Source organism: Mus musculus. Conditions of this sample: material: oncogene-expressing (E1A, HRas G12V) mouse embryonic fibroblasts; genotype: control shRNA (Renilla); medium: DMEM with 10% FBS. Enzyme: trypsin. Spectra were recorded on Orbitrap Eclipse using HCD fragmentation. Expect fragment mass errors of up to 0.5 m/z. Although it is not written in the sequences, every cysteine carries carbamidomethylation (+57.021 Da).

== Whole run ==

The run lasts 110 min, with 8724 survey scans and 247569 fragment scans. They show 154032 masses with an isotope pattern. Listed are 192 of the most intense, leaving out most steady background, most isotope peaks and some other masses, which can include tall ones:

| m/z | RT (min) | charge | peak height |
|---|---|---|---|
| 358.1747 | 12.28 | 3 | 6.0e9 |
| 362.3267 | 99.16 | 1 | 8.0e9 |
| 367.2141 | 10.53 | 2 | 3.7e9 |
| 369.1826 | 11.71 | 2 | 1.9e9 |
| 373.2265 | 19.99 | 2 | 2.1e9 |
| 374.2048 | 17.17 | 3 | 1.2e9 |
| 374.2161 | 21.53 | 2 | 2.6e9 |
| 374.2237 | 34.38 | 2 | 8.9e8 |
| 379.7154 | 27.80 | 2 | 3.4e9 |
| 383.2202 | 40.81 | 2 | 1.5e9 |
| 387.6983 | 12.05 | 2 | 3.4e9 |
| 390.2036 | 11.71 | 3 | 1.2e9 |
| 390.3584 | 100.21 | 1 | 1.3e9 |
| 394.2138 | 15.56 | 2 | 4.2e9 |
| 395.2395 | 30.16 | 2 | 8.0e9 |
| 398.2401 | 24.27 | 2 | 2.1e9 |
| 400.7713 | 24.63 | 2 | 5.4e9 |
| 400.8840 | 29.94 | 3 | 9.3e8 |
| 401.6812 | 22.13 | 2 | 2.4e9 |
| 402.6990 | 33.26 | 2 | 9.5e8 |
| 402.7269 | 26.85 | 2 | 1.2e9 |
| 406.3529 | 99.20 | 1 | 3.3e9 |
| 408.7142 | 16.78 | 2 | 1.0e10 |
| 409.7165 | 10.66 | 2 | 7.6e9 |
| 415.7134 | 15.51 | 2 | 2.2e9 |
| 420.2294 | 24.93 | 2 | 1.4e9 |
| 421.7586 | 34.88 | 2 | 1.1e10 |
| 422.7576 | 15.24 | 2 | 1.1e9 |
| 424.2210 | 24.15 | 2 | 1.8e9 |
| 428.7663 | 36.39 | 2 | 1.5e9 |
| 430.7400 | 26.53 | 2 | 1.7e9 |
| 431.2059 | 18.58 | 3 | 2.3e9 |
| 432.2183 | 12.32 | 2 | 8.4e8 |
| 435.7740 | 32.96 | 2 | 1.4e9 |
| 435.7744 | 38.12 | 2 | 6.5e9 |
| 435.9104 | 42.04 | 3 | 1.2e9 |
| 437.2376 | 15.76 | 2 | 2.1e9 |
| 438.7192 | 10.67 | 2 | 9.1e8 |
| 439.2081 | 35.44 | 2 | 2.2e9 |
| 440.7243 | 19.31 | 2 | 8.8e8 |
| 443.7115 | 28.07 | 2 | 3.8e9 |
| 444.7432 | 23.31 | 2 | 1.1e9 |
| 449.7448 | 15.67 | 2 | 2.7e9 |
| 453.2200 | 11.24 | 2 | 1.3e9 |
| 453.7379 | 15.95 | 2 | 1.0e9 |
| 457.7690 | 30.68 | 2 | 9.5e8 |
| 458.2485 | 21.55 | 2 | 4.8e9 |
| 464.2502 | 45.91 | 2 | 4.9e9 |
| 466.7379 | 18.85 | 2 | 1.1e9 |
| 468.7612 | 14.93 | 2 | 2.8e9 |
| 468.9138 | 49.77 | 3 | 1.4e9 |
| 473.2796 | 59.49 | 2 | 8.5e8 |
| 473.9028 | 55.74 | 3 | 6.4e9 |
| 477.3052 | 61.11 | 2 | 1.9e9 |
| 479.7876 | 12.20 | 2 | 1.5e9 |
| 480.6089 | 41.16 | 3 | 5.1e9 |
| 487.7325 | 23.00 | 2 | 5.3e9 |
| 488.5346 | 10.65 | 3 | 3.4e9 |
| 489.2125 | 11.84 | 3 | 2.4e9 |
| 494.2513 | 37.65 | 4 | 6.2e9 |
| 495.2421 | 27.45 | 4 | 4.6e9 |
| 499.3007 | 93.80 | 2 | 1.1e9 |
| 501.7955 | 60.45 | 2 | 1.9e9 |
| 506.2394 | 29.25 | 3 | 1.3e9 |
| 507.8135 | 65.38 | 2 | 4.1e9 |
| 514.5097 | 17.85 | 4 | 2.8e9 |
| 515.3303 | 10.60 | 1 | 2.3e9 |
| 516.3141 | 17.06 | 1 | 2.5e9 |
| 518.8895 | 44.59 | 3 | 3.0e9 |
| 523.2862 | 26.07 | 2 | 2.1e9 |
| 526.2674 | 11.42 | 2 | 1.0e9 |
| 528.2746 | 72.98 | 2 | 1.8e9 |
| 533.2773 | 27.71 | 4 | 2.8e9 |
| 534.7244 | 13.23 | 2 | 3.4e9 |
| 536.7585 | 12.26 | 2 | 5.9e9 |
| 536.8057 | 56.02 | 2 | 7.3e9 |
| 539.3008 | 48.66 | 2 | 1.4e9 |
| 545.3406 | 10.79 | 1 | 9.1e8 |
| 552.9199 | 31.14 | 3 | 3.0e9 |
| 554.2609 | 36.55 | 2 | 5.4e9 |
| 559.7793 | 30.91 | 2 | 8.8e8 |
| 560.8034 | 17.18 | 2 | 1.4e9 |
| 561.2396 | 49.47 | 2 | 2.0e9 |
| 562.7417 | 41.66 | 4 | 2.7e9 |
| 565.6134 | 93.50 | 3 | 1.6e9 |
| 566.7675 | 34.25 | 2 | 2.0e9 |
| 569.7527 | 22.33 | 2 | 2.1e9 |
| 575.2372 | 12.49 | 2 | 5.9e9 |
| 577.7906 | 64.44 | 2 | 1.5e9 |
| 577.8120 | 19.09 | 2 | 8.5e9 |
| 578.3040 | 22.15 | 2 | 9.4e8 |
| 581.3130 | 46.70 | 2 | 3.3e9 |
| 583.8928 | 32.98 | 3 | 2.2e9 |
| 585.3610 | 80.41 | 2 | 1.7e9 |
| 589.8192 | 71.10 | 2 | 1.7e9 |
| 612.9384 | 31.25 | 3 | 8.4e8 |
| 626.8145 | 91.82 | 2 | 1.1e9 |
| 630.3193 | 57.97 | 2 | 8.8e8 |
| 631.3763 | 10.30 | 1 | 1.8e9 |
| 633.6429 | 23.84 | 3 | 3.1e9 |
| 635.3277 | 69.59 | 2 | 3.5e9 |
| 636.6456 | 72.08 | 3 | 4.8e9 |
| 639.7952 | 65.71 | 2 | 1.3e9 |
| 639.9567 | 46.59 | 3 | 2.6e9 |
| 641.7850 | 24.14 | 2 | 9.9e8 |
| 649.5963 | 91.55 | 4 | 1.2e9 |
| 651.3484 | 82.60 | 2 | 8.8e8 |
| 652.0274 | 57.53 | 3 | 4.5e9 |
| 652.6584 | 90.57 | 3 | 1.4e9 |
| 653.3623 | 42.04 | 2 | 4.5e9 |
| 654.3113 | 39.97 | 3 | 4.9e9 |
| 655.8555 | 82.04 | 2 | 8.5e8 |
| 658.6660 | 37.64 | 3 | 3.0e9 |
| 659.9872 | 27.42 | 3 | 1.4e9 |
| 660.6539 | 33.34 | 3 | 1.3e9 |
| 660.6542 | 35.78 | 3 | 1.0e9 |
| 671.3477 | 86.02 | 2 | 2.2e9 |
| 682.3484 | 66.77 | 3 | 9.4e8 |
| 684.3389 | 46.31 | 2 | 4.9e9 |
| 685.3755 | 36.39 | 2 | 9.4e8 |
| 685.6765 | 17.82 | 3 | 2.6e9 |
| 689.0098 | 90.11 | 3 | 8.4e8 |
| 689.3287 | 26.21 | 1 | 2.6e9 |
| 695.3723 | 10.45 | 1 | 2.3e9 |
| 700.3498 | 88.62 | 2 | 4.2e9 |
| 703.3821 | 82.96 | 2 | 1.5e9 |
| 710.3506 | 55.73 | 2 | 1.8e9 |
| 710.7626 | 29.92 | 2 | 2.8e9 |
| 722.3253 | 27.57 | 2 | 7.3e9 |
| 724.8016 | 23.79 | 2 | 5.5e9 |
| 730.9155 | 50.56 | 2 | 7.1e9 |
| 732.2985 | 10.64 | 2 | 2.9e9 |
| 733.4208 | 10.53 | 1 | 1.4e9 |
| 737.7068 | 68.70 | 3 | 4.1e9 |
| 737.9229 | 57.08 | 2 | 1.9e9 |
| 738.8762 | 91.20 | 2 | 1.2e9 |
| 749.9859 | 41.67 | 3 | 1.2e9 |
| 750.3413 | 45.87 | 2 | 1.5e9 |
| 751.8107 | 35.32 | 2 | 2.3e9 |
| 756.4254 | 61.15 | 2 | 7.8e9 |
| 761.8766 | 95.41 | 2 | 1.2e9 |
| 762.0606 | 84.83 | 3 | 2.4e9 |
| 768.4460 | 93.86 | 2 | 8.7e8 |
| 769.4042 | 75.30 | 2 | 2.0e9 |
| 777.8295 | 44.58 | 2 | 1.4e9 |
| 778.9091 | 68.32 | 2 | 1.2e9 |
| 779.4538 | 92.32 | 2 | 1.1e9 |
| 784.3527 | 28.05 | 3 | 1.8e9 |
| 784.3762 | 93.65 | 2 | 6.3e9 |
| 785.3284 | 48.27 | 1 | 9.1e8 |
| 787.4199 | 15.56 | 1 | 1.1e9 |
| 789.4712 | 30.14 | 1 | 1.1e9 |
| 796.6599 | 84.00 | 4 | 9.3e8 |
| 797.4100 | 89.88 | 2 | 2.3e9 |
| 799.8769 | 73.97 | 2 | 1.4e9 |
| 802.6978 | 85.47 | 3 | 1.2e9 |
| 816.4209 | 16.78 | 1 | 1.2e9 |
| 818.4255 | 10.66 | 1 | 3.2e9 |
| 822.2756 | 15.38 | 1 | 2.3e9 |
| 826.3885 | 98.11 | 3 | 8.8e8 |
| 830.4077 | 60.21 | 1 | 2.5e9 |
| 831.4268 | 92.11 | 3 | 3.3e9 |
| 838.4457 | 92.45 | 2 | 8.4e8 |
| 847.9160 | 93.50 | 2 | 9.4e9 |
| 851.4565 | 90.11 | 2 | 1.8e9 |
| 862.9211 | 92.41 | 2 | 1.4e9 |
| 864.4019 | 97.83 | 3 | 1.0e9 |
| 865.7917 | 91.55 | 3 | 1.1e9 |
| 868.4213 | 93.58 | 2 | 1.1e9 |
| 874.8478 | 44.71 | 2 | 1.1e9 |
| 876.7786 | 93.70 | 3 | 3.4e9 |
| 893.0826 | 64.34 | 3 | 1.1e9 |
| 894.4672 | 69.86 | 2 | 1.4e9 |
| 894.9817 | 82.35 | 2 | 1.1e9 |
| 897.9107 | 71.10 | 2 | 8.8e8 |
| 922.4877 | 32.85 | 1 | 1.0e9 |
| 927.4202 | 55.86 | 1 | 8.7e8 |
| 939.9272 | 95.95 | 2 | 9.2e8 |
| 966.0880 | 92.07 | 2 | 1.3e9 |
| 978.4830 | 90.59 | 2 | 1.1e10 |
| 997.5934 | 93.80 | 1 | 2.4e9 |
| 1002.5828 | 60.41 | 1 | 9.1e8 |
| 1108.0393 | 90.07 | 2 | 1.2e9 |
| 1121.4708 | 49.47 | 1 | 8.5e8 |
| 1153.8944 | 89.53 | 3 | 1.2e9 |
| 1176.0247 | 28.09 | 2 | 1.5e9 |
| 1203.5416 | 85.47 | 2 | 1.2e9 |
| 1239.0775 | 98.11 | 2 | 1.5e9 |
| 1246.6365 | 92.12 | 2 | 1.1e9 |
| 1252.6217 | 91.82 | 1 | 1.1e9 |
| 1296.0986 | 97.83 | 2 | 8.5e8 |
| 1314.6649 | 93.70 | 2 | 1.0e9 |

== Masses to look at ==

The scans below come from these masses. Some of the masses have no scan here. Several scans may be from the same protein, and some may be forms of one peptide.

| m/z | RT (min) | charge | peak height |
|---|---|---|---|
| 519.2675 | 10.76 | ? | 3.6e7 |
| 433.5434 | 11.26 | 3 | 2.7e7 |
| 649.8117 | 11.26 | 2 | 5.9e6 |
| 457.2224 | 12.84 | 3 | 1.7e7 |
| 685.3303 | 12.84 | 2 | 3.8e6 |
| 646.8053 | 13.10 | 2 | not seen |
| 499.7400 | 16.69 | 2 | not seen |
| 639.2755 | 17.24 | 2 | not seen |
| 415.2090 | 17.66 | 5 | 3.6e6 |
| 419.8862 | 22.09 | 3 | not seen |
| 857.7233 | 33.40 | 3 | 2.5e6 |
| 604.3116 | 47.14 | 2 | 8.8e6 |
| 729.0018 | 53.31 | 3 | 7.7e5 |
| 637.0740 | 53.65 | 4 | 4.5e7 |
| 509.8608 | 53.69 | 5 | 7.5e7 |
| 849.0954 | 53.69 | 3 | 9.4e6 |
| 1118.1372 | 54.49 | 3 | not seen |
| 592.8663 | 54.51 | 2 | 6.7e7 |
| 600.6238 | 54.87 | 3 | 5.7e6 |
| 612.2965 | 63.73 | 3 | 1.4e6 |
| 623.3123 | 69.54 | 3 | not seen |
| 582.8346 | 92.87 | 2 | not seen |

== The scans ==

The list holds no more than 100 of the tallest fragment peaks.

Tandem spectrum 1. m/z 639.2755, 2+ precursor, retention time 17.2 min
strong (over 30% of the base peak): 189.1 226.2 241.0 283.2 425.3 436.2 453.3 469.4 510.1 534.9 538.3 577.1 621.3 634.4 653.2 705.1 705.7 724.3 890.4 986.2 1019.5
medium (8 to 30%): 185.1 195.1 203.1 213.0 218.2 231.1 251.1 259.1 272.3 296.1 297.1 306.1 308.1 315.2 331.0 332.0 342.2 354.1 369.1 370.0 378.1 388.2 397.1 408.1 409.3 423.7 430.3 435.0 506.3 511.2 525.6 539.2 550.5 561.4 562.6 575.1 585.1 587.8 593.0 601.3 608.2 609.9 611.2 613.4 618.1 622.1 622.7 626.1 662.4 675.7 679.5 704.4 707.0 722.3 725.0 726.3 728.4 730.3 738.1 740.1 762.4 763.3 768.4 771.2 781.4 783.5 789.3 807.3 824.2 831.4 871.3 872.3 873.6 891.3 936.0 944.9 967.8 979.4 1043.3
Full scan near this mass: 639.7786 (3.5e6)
Ions assigned:
306.1  y2 +MR
506.3  y4 +AE
577.1  y5 +A
634.4  y6 +G
705.1  y7 +A
890.4  y9 +GQ
1019.5  y10 +E
510.1  y10++
259.1  b2 +EE
388.2  b3 +E
241.0  b2-H2O
231.1  a2
891.3  y9 M+1
Best hit: EEEGQAGAAEMR
ID confidence: 0.99
From: CDK5 regulatory subunit-associated protein 3 (Cdk5rap3, Q99LM2)

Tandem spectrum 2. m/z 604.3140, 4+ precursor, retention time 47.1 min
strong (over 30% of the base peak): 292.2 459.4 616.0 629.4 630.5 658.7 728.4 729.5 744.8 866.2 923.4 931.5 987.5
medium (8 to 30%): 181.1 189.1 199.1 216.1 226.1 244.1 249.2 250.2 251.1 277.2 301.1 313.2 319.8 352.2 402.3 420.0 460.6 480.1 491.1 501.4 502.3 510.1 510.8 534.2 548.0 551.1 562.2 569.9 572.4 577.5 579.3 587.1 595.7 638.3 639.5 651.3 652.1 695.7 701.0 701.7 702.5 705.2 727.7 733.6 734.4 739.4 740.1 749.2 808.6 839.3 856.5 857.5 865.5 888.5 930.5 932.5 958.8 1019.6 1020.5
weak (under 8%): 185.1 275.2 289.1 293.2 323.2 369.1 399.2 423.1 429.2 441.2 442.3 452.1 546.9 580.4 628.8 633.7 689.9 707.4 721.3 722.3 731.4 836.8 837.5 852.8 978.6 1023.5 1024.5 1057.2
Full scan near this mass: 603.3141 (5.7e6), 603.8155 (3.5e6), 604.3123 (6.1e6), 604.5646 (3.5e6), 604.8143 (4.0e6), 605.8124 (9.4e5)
Ions assigned:
289.1  y3 +GGR
402.3  y4 +L
638.3  y6 +HV
319.8  y6++
888.5  y8 +HL
651.3  y11++ +YHI
701.0  y12++ +V
744.8  y13++ +S
808.6  y14++ +Q
865.5  y16++ +GG
923.4  y17++ +D
616.0  y17+++
958.8  y18++ +A
987.5  y19++ +G
658.7  y19+++
199.1  b2 +VV
313.2  b3 +N
707.4  b14++
728.4  b21+++
181.1  b2-H2O
501.4  y5 or y9++
Best hit: VVNEGADGGQSVYHIHLHVLGGR
ID confidence: 0.99
From: Adenosine 5'-monophosphoramidase HINT1 (Hint1, P70349)

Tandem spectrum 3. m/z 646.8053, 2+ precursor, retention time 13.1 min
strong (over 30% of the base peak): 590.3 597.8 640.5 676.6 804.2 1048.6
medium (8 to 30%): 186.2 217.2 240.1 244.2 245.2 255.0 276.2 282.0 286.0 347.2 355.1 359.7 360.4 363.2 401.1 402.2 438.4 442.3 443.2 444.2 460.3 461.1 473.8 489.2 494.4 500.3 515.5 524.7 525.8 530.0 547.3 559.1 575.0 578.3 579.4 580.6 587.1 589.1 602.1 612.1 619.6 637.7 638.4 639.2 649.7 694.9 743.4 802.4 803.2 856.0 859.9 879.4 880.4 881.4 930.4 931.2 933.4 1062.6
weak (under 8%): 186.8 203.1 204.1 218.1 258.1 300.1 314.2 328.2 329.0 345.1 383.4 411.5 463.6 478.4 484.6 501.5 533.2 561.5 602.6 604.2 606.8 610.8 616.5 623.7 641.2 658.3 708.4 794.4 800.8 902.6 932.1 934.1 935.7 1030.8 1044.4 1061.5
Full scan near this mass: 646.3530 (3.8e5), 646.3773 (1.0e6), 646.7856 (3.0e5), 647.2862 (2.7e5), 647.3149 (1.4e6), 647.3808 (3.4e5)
Ions assigned:
276.2  y2 +EK
363.2  y3 +S
579.4  y5 +SE
676.6  y6 +P
804.2  y7 +K
933.4  y8 +E
1048.6  y9 +D
524.7  y9++
590.3  y10++ +M
489.2  b4
930.4  b8
258.1  y2-H2O
345.1  y3-H2O
658.3  y6-H2O
217.2  a2
461.1  a4
637.7  precursor-H2O++
Best hit: LMDEKPSESEK
ID confidence: 0.99
From: Histone-lysine N-methyltransferase SMYD3 (Smyd3, Q9CWR2)

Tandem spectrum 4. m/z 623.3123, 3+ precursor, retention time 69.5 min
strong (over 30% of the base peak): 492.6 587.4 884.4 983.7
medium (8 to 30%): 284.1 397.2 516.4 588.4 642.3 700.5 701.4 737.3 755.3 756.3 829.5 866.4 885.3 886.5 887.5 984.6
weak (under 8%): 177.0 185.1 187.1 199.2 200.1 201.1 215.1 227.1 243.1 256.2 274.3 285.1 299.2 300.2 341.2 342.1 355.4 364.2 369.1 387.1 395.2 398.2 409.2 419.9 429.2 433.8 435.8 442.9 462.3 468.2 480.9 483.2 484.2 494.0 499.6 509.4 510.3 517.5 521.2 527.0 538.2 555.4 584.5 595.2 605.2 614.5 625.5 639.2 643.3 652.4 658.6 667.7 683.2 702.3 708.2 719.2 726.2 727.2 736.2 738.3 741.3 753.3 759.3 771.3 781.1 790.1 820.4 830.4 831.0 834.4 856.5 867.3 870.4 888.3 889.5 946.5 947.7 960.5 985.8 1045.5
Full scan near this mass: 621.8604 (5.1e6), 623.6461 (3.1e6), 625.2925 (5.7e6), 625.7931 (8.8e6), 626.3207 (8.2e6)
Ions assigned:
737.3  y6
884.4  y7 +F
983.7  y8 +V
755.3  b13++
866.4  y7-H2O
492.6  b9++ or y8++
738.3  y6 M+1
984.6  y8 M+1
Best hit: ELNARPM(ox)GVFMCSVLK
ID confidence: 0.95
From: a variant or close relative of small monomeric GTPase (Sar1a, Q99JZ4)

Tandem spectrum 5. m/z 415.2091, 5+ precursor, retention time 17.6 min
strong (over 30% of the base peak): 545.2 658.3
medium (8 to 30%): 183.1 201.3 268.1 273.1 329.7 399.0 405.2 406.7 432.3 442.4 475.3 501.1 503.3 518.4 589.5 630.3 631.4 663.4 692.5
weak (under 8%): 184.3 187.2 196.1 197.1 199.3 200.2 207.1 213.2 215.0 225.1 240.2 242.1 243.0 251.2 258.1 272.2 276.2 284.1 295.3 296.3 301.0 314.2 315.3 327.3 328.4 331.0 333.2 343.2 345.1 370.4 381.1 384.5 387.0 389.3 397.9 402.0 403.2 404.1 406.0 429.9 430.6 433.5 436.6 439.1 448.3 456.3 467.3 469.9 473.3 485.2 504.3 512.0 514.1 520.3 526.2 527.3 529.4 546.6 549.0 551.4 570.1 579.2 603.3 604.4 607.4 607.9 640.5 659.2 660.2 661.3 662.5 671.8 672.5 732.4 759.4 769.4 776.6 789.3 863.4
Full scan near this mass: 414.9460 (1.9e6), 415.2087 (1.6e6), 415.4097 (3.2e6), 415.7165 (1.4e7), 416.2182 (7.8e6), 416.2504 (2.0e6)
Ions assigned:
276.2  y2 +EK
526.2  y4 +SY
663.4  y5 +H
863.4  y7 +SL
501.1  y8++ +H
432.3  b4
503.3  b5 +A
631.4  b6 +Q
545.2  b16+++
475.3  a5 or y13-H2O+++
433.5  b4 M+1
504.3  b5 M+1
Best hit: RTSSAQVEGGVHSLHSYEK
ID confidence: 0.99
From: Inosine-5'-monophosphate dehydrogenase 2 (Impdh2, P24547)

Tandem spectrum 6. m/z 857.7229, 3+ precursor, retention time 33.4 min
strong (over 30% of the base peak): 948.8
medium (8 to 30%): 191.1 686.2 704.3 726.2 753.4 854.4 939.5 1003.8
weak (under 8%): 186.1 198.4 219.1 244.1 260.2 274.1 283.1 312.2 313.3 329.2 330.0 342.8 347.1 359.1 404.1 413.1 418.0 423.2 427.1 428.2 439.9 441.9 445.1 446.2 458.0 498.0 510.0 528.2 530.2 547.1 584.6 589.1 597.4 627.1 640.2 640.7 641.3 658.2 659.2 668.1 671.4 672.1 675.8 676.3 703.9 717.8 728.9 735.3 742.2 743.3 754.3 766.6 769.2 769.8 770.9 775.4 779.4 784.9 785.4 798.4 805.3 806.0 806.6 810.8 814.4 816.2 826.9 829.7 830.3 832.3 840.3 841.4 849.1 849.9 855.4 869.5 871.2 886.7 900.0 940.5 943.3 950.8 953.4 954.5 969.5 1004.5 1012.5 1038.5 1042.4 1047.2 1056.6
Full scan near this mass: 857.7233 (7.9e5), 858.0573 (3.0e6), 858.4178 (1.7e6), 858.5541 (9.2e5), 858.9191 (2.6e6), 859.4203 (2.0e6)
Ions assigned:
528.2  y4
753.4  y6 +PQ
854.4  y7 +T
953.4  y8 +V
726.2  y13++
948.8  y18++
704.3  y20+++ +SQ
219.1  b2 +SM
347.1  b3 +Q
676.3  b7
830.3  b9 +PG
939.5  y18-H2O++
1003.8  y19-H2O++
530.2  b6-H2O
658.2  b7-H2O
191.1  a2
754.3  y6 M+1
855.4  y7 M+1
Best hit: SMQGGSQPGGFSPGQSQVTPQDHEK
ID confidence: 0.99
From: Cleavage stimulation factor subunit 2 (Cstf2, Q8BIQ5)

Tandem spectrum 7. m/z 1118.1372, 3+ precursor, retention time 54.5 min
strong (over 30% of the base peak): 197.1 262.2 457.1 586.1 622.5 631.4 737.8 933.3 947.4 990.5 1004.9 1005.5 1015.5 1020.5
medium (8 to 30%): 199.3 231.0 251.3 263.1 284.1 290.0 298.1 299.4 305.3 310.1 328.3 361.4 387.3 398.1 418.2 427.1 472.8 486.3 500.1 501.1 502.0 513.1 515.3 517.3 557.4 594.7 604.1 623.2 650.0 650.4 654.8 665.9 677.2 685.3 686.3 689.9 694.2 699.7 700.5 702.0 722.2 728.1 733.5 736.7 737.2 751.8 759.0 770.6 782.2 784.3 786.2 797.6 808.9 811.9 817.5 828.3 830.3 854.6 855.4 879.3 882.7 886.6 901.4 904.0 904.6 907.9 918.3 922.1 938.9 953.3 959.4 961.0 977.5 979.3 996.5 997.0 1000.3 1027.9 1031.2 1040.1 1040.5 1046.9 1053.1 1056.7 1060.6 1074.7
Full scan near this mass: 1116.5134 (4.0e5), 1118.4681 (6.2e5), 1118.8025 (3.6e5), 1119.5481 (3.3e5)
Ions assigned:
262.2  y2 +DK
650.4  y6
977.5  y9 +PTE
631.4  y11++ +QR
947.4  y16++
1004.9  y17++ +D
1040.5  y18++ +A
933.3  y25+++
197.1  b2 +VP
298.1  b3 +T
427.1  b4 +E
685.3  b6 +EE
Best hit: VPTEEEDGSSLEADMECPN(deam)QRPTESSDVDK
ID confidence: 0.70
Lower-ranked matches: VPTEEEDGSSLEADMECPNQ(deam)RPTESSDVDK (0.05)
These differ only in where the modification sits.
From: Heat shock protein 105 kDa (Hsph1, Q61699), if the peptide is right

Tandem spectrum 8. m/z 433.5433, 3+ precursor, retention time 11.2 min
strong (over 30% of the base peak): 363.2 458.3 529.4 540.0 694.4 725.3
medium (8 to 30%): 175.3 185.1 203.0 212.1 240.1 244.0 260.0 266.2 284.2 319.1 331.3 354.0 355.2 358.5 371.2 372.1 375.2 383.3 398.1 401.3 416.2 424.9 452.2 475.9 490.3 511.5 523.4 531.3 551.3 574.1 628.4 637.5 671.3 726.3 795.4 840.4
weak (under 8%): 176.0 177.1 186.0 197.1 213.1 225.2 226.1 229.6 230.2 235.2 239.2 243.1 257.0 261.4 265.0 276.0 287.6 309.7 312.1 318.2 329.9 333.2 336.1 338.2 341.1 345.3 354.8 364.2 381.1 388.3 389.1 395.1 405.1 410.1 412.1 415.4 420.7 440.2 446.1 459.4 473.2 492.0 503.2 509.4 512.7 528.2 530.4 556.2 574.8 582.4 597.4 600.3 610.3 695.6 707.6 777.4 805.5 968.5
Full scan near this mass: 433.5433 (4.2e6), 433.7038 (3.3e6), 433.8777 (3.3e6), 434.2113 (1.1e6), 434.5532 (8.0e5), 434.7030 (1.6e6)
Ions assigned:
284.2  y2 +HK
371.2  y3 +S
458.3  y4 +S
529.4  y5 +A
628.4  y6 +V
725.3  y7 +P
363.2  y7++
840.4  y8 +D
420.7  y8++
968.5  y9 +Q
203.0  b2 +AM
331.3  b3 +Q
574.1  b5 +QD
671.3  b6 +P
266.2  y2-H2O
440.2  y4-H2O
475.9  y9-H2O++
185.1  b2-H2O
556.2  b5-H2O
459.4  y4 M+1
530.4  y5 M+1
726.3  y7 M+1
Best hit: AMQQDPVASSHK
ID confidence: 0.99
From: Glutathione S-transferase omega-1 (Gsto1, O09131)

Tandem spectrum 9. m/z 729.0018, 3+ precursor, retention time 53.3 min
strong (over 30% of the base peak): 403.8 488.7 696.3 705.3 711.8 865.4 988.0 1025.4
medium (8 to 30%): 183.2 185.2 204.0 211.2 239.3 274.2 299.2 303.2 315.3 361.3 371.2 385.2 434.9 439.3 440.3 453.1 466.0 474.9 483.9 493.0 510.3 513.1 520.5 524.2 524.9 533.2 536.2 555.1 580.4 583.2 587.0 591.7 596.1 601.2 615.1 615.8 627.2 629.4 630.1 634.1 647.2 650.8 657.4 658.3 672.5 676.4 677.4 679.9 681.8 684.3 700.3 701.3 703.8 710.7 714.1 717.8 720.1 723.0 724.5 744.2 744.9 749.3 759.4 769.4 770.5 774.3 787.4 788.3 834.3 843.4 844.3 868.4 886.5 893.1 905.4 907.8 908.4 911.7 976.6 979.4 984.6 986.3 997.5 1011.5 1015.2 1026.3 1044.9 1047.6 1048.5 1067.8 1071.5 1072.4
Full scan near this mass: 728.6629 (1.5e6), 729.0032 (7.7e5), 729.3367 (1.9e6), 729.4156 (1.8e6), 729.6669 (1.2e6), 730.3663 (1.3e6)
Ions assigned:
533.2  y4
705.3  y6 +AT
865.4  y7 +C
1025.4  y8 +C
787.4  y14++
988.0  y18++
211.2  b2 +PI
371.2  b3 +C
749.3  b7
403.8  b8++ +G
488.7  b10++ +VA
1047.6  b11 +A
183.2  a2
1026.3  y8 M+1
1048.5  b11 M+1
Best hit: PICAIGHGVAALCCATNEDR
ID confidence: 0.99
From: Glutamine amidotransferase-like class 1 domain-containing protein 1 (Gatd1, Q8BFQ8)

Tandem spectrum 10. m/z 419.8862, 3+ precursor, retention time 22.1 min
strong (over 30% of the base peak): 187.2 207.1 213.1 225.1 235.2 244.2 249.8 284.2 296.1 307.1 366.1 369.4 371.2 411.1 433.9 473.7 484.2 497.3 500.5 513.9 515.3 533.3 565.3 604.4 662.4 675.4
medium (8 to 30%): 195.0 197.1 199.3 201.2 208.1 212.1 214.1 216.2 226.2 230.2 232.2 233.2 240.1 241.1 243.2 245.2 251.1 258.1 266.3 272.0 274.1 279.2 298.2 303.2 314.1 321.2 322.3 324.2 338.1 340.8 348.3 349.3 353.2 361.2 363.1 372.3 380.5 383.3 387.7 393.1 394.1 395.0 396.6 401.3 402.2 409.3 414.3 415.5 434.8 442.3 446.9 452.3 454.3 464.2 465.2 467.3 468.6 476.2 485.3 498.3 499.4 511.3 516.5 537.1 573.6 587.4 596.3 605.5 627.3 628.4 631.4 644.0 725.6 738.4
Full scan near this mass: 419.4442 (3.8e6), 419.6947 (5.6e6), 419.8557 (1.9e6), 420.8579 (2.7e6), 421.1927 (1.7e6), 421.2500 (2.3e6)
Ions assigned:
361.2  y3 +GER
533.3  y5 +TA
662.4  y6 +E
213.1  b2 +LV
284.2  b3 +A
371.2  b4 +S
596.3  b6 +QP
353.2  b4-H2O
372.3  b4 M+1
Best hit: LVASQPETAGER
ID confidence: 0.98
From: UPF3 regulator of nonsense transcripts homolog A (Yeast) (Upf3a, Q3ULJ3)

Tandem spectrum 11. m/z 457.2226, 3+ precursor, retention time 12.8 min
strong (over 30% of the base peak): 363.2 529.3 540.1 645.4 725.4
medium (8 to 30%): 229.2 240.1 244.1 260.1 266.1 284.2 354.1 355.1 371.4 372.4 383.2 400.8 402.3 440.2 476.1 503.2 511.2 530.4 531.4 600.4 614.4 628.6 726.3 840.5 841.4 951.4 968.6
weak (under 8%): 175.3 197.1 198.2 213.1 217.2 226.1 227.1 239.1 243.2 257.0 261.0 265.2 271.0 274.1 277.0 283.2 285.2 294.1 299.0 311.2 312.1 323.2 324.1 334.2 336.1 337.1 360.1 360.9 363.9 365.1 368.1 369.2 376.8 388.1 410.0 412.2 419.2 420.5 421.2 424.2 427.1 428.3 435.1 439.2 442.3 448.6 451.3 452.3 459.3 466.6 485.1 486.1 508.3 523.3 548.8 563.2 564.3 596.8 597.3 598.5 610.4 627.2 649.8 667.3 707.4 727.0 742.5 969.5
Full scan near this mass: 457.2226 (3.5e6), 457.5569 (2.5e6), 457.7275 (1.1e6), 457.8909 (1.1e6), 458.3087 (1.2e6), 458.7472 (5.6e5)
Against scan 8, the neutral mass is about 71.04 Da heavier. The peaks in common include that scan's y2, y3, y5, y7, y7++, y8 and y9. Moved by the same mass: scan 8's b3 to 402.3 (b4 here), b5 to 645.4 (b6 here).
Ions assigned:
284.2  y2 +HK
371.4  y3 +S
529.3  y5 +AS
725.4  y7 +PV
363.2  y7++
840.5  y8 +D
968.6  y9 +Q
614.4  y11++ +MQ
402.3  b4
645.4  b6 +QD
726.3  y7 M+1
841.4  y8 M+1
969.5  y9 M+1
Best hit: AAMQQDPVASSHK
ID confidence: 0.99
From: Glutathione S-transferase omega-1 (Gsto1, O09131)

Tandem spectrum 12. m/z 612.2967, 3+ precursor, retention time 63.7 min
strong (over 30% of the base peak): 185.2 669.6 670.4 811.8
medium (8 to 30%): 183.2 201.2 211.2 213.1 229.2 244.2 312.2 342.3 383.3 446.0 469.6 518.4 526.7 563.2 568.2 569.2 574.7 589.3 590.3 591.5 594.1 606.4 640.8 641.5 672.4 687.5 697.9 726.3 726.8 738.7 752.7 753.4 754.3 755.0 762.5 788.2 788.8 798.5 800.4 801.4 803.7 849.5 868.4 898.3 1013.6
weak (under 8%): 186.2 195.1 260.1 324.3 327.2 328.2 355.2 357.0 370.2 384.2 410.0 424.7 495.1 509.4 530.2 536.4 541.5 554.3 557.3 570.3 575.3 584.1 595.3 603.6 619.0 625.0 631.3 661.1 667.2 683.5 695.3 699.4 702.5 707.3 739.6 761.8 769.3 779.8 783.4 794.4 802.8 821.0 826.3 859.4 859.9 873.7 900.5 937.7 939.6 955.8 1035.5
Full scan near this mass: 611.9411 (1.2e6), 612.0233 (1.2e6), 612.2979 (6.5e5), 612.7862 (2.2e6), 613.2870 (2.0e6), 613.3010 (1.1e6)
Ions assigned:
260.1  y2 +IK
687.5  y6
800.4  y7 +L
469.6  y8++ +H
821.0  y14++
849.5  y15++ +G
195.1  b2 +HG
769.3  b7
898.3  b8 +E
1035.5  b9 +H
518.4  b9++
574.7  b10++ +L
631.3  b11++ +L
695.3  b12++ +Q
752.7  b13++ +D
788.2  b14++ +A
670.4  y6-NH3 or a6
606.4  precursor-H2O+++
Best hit: HGNMEEAEHLLQDAIK
ID confidence: 0.99
From: Pre-mRNA-processing factor 39 (Prpf39, Q8K2Z2)

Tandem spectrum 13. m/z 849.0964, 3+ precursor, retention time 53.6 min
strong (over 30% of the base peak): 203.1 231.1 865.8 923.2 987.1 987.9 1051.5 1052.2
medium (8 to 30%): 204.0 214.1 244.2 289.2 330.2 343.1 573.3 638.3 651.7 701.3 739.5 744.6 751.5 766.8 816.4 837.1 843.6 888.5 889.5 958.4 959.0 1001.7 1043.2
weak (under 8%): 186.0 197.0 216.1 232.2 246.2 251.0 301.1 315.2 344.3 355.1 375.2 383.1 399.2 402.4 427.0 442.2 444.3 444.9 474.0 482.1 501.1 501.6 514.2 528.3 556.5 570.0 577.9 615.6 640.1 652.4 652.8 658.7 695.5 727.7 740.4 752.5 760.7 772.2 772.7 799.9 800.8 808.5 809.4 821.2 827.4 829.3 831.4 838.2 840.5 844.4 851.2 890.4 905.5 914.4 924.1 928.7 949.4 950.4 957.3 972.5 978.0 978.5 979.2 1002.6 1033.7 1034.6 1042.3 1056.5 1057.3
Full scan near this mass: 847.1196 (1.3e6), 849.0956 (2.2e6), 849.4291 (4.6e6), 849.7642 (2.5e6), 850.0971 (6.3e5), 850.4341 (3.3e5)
Compared with scan 2, the neutral mass is about 131.04 Da heavier. Shared peaks include scan 2's y8, y11++, y13++, y14++, y16++, y17++, y18++ and y19++. Moved by the same mass: that scan's b2 to 330.2 (b3 here), b3 to 444.3 (b4 here).
Ions assigned:
289.2  y3 +GGR
638.3  y6 +HVL
751.5  y7 +L
888.5  y8 +H
1001.7  y9 +I
651.7  y11++ +YH
744.6  y13++ +SV
808.5  y14++ +Q
837.1  y15++ +G
865.8  y16++ +G
923.2  y17++ +D
958.4  y18++ +A
987.1  y19++ +G
1051.5  y20++ +E
739.5  y21+++ +N
231.1  b2 +MV
330.2  b3 +V
444.3  b4 +N
701.3  b7 +EGA
816.4  b8 +D
829.3  b16++
203.1  a2
214.1  y2-H2O or b2-NH3
573.3  b5 or b12++
752.5  y7 M+1
889.5  y8 M+1
1002.6  y9 M+1
Best hit: MVVNEGADGGQSVYHIHLHVLGGR
ID confidence: 0.99
From: Adenosine 5'-monophosphoramidase HINT1 (Hint1, P70349)

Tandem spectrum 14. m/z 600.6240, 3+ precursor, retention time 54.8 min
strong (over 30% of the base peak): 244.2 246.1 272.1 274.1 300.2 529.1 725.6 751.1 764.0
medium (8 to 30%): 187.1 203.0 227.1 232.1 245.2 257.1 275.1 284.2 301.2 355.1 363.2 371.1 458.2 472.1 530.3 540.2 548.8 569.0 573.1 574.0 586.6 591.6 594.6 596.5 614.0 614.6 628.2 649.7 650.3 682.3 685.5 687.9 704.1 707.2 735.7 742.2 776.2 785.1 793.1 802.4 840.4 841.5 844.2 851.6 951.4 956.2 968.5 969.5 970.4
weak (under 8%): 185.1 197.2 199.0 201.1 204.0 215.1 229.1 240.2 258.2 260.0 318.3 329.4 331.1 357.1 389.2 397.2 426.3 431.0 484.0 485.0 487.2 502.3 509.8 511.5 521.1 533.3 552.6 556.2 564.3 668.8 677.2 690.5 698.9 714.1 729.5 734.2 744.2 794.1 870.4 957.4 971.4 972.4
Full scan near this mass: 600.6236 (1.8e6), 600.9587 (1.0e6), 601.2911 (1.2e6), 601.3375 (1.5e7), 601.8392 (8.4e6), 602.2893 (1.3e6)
Relative to scan 11, the neutral mass is about 430.20 Da heavier. Recurring here: scan 11's y2, y3, y7, y7++, y8, y9 and y11++.
Ions assigned:
284.2  y2 +HK
371.1  y3 +S
458.2  y4 +S
725.6  y7 +PVA
363.2  y7++
840.4  y8 +D
968.5  y9 +Q
548.8  y10++ +Q
614.6  y11++ +M
650.3  y12++ +A
685.5  y13++ +A
751.1  y14++ +M
844.2  y15++ +W
300.2  b2 +LW
502.3  b4 +MA
951.4  y9-NH3
272.1  a2
529.1  y5 or b9-H2O++
841.5  y8 M+1
969.5  y9 M+1
Best hit: LWMAAMQQDPVASSHK
ID confidence: 0.99
From: Glutathione S-transferase omega-1 (Gsto1, O09131)

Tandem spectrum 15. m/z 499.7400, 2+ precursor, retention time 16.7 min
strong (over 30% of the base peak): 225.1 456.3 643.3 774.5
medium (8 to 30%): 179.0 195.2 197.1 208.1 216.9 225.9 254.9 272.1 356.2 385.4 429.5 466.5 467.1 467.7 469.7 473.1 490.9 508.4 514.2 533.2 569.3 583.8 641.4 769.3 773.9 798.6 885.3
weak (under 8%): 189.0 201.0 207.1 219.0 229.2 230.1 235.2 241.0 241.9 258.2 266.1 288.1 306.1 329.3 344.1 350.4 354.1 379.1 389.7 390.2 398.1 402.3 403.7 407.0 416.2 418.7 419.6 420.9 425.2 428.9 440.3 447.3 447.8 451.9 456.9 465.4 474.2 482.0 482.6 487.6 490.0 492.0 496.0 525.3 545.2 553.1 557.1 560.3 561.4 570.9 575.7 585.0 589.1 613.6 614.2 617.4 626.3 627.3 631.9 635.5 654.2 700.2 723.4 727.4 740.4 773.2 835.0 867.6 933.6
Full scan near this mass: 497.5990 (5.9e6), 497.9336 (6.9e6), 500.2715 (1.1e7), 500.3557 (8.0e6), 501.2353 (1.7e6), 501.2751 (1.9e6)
Ions assigned:
272.1  y2 +PR
385.4  y3 +L
514.2  y4 +E
643.3  y5 +E
774.5  y6 +M
456.3  y7++ +H
225.1  b2 +SH
356.2  b3 +M
614.2  b5 +EE
727.4  b6 +L
207.1  b2-H2O
467.1  b4-H2O
197.1  a2
490.9  precursor-H2O++
Best hit: SHMEELPR
ID confidence: 0.99
From: Unconventional myosin-IXb (Myo9b, Q9QY06)

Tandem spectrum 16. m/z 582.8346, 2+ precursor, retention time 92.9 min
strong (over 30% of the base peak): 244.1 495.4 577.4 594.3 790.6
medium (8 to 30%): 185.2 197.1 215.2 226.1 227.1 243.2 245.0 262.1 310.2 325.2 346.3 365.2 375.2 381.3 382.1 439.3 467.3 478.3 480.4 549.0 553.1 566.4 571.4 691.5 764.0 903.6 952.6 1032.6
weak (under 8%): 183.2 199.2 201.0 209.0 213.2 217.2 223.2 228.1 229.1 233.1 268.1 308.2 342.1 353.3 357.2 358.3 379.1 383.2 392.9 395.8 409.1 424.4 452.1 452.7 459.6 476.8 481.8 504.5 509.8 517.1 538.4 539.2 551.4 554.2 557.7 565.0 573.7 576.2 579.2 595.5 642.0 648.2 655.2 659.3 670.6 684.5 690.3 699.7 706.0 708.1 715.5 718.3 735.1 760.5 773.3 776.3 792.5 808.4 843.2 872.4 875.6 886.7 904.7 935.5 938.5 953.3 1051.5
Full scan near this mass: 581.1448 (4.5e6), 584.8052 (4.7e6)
Ions assigned:
262.1  y2 +EN
375.2  y3 +L
571.4  y5 +PV
325.2  b3 +NPL
382.1  b4 +G
495.4  b5 +L
594.3  b6 +V
691.5  b7 +P
790.6  b8 +V
903.6  b9 +L
1032.6  b10 +E
244.1  y2-H2O
357.2  y3-H2O
308.2  b3-NH3
365.2  b4-NH3
478.3  b5-NH3
577.4  b6-NH3
467.3  a5
566.4  a6
875.6  a9
383.2  b4 M+1
595.5  b6 M+1
904.7  b9 M+1
Best hit: NPLGLVPVLEN
ID confidence: 0.99
From: Glutathione S-transferase omega-1 (Gsto1, O09131)

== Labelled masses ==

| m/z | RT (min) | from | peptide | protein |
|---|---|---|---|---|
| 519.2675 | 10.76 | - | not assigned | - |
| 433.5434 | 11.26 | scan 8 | AMQQDPVASSHK | Gsto1 |
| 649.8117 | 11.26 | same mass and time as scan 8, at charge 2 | AMQQDPVASSHK | Gsto1 |
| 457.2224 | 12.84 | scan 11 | AAMQQDPVASSHK | Gsto1 |
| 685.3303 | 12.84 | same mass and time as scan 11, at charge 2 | AAMQQDPVASSHK | Gsto1 |
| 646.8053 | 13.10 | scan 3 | LMDEKPSESEK | Smyd3 |
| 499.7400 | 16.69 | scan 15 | SHMEELPR | Myo9b |
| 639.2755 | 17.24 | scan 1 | EEEGQAGAAEMR | Cdk5rap3 |
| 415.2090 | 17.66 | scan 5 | RTSSAQVEGGVHSLHSYEK | Impdh2 |
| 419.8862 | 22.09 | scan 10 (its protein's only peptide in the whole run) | LVASQPETAGER | Upf3a (rests on one peptide) |
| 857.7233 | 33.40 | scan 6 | SMQGGSQPGGFSPGQSQVTPQDHEK | Cstf2 |
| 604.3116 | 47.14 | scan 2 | VVNEGADGGQSVYHIHLHVLGGR | Hint1 |
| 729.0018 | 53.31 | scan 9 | PICAIGHGVAALCCATNEDR | Gatd1 |
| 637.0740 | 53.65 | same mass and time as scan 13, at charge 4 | MVVNEGADGGQSVYHIHLHVLGGR | Hint1 |
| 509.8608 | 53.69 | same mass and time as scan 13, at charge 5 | MVVNEGADGGQSVYHIHLHVLGGR | Hint1 |
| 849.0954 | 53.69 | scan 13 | MVVNEGADGGQSVYHIHLHVLGGR | Hint1 |
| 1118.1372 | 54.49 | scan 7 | VPTEEEDGSSLEADMECPN(deam)QRPTESSDVDK (uncertain) | Hsph1, if the peptide is right |
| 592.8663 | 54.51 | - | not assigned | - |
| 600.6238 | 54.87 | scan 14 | LWMAAMQQDPVASSHK | Gsto1 |
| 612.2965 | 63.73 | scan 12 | HGNMEEAEHLLQDAIK | Prpf39 |
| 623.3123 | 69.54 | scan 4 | ELNARPM(ox)GVFMCSVLK | a variant or close relative of Sar1a |
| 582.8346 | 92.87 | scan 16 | NPLGLVPVLEN | Gsto1 |

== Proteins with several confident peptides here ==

- Scans 2 and 13: 2 peptides of Adenosine 5'-monophosphoramidase HINT1 (Hint1, P70349). These scans cover residues 96-119 of its 126 residues.
- Scans 8, 11, 14 and 16: 4 peptides of Glutathione S-transferase omega-1 (Gsto1, O09131). These scans cover residues 67-77 and 200-215 of its 240 residues.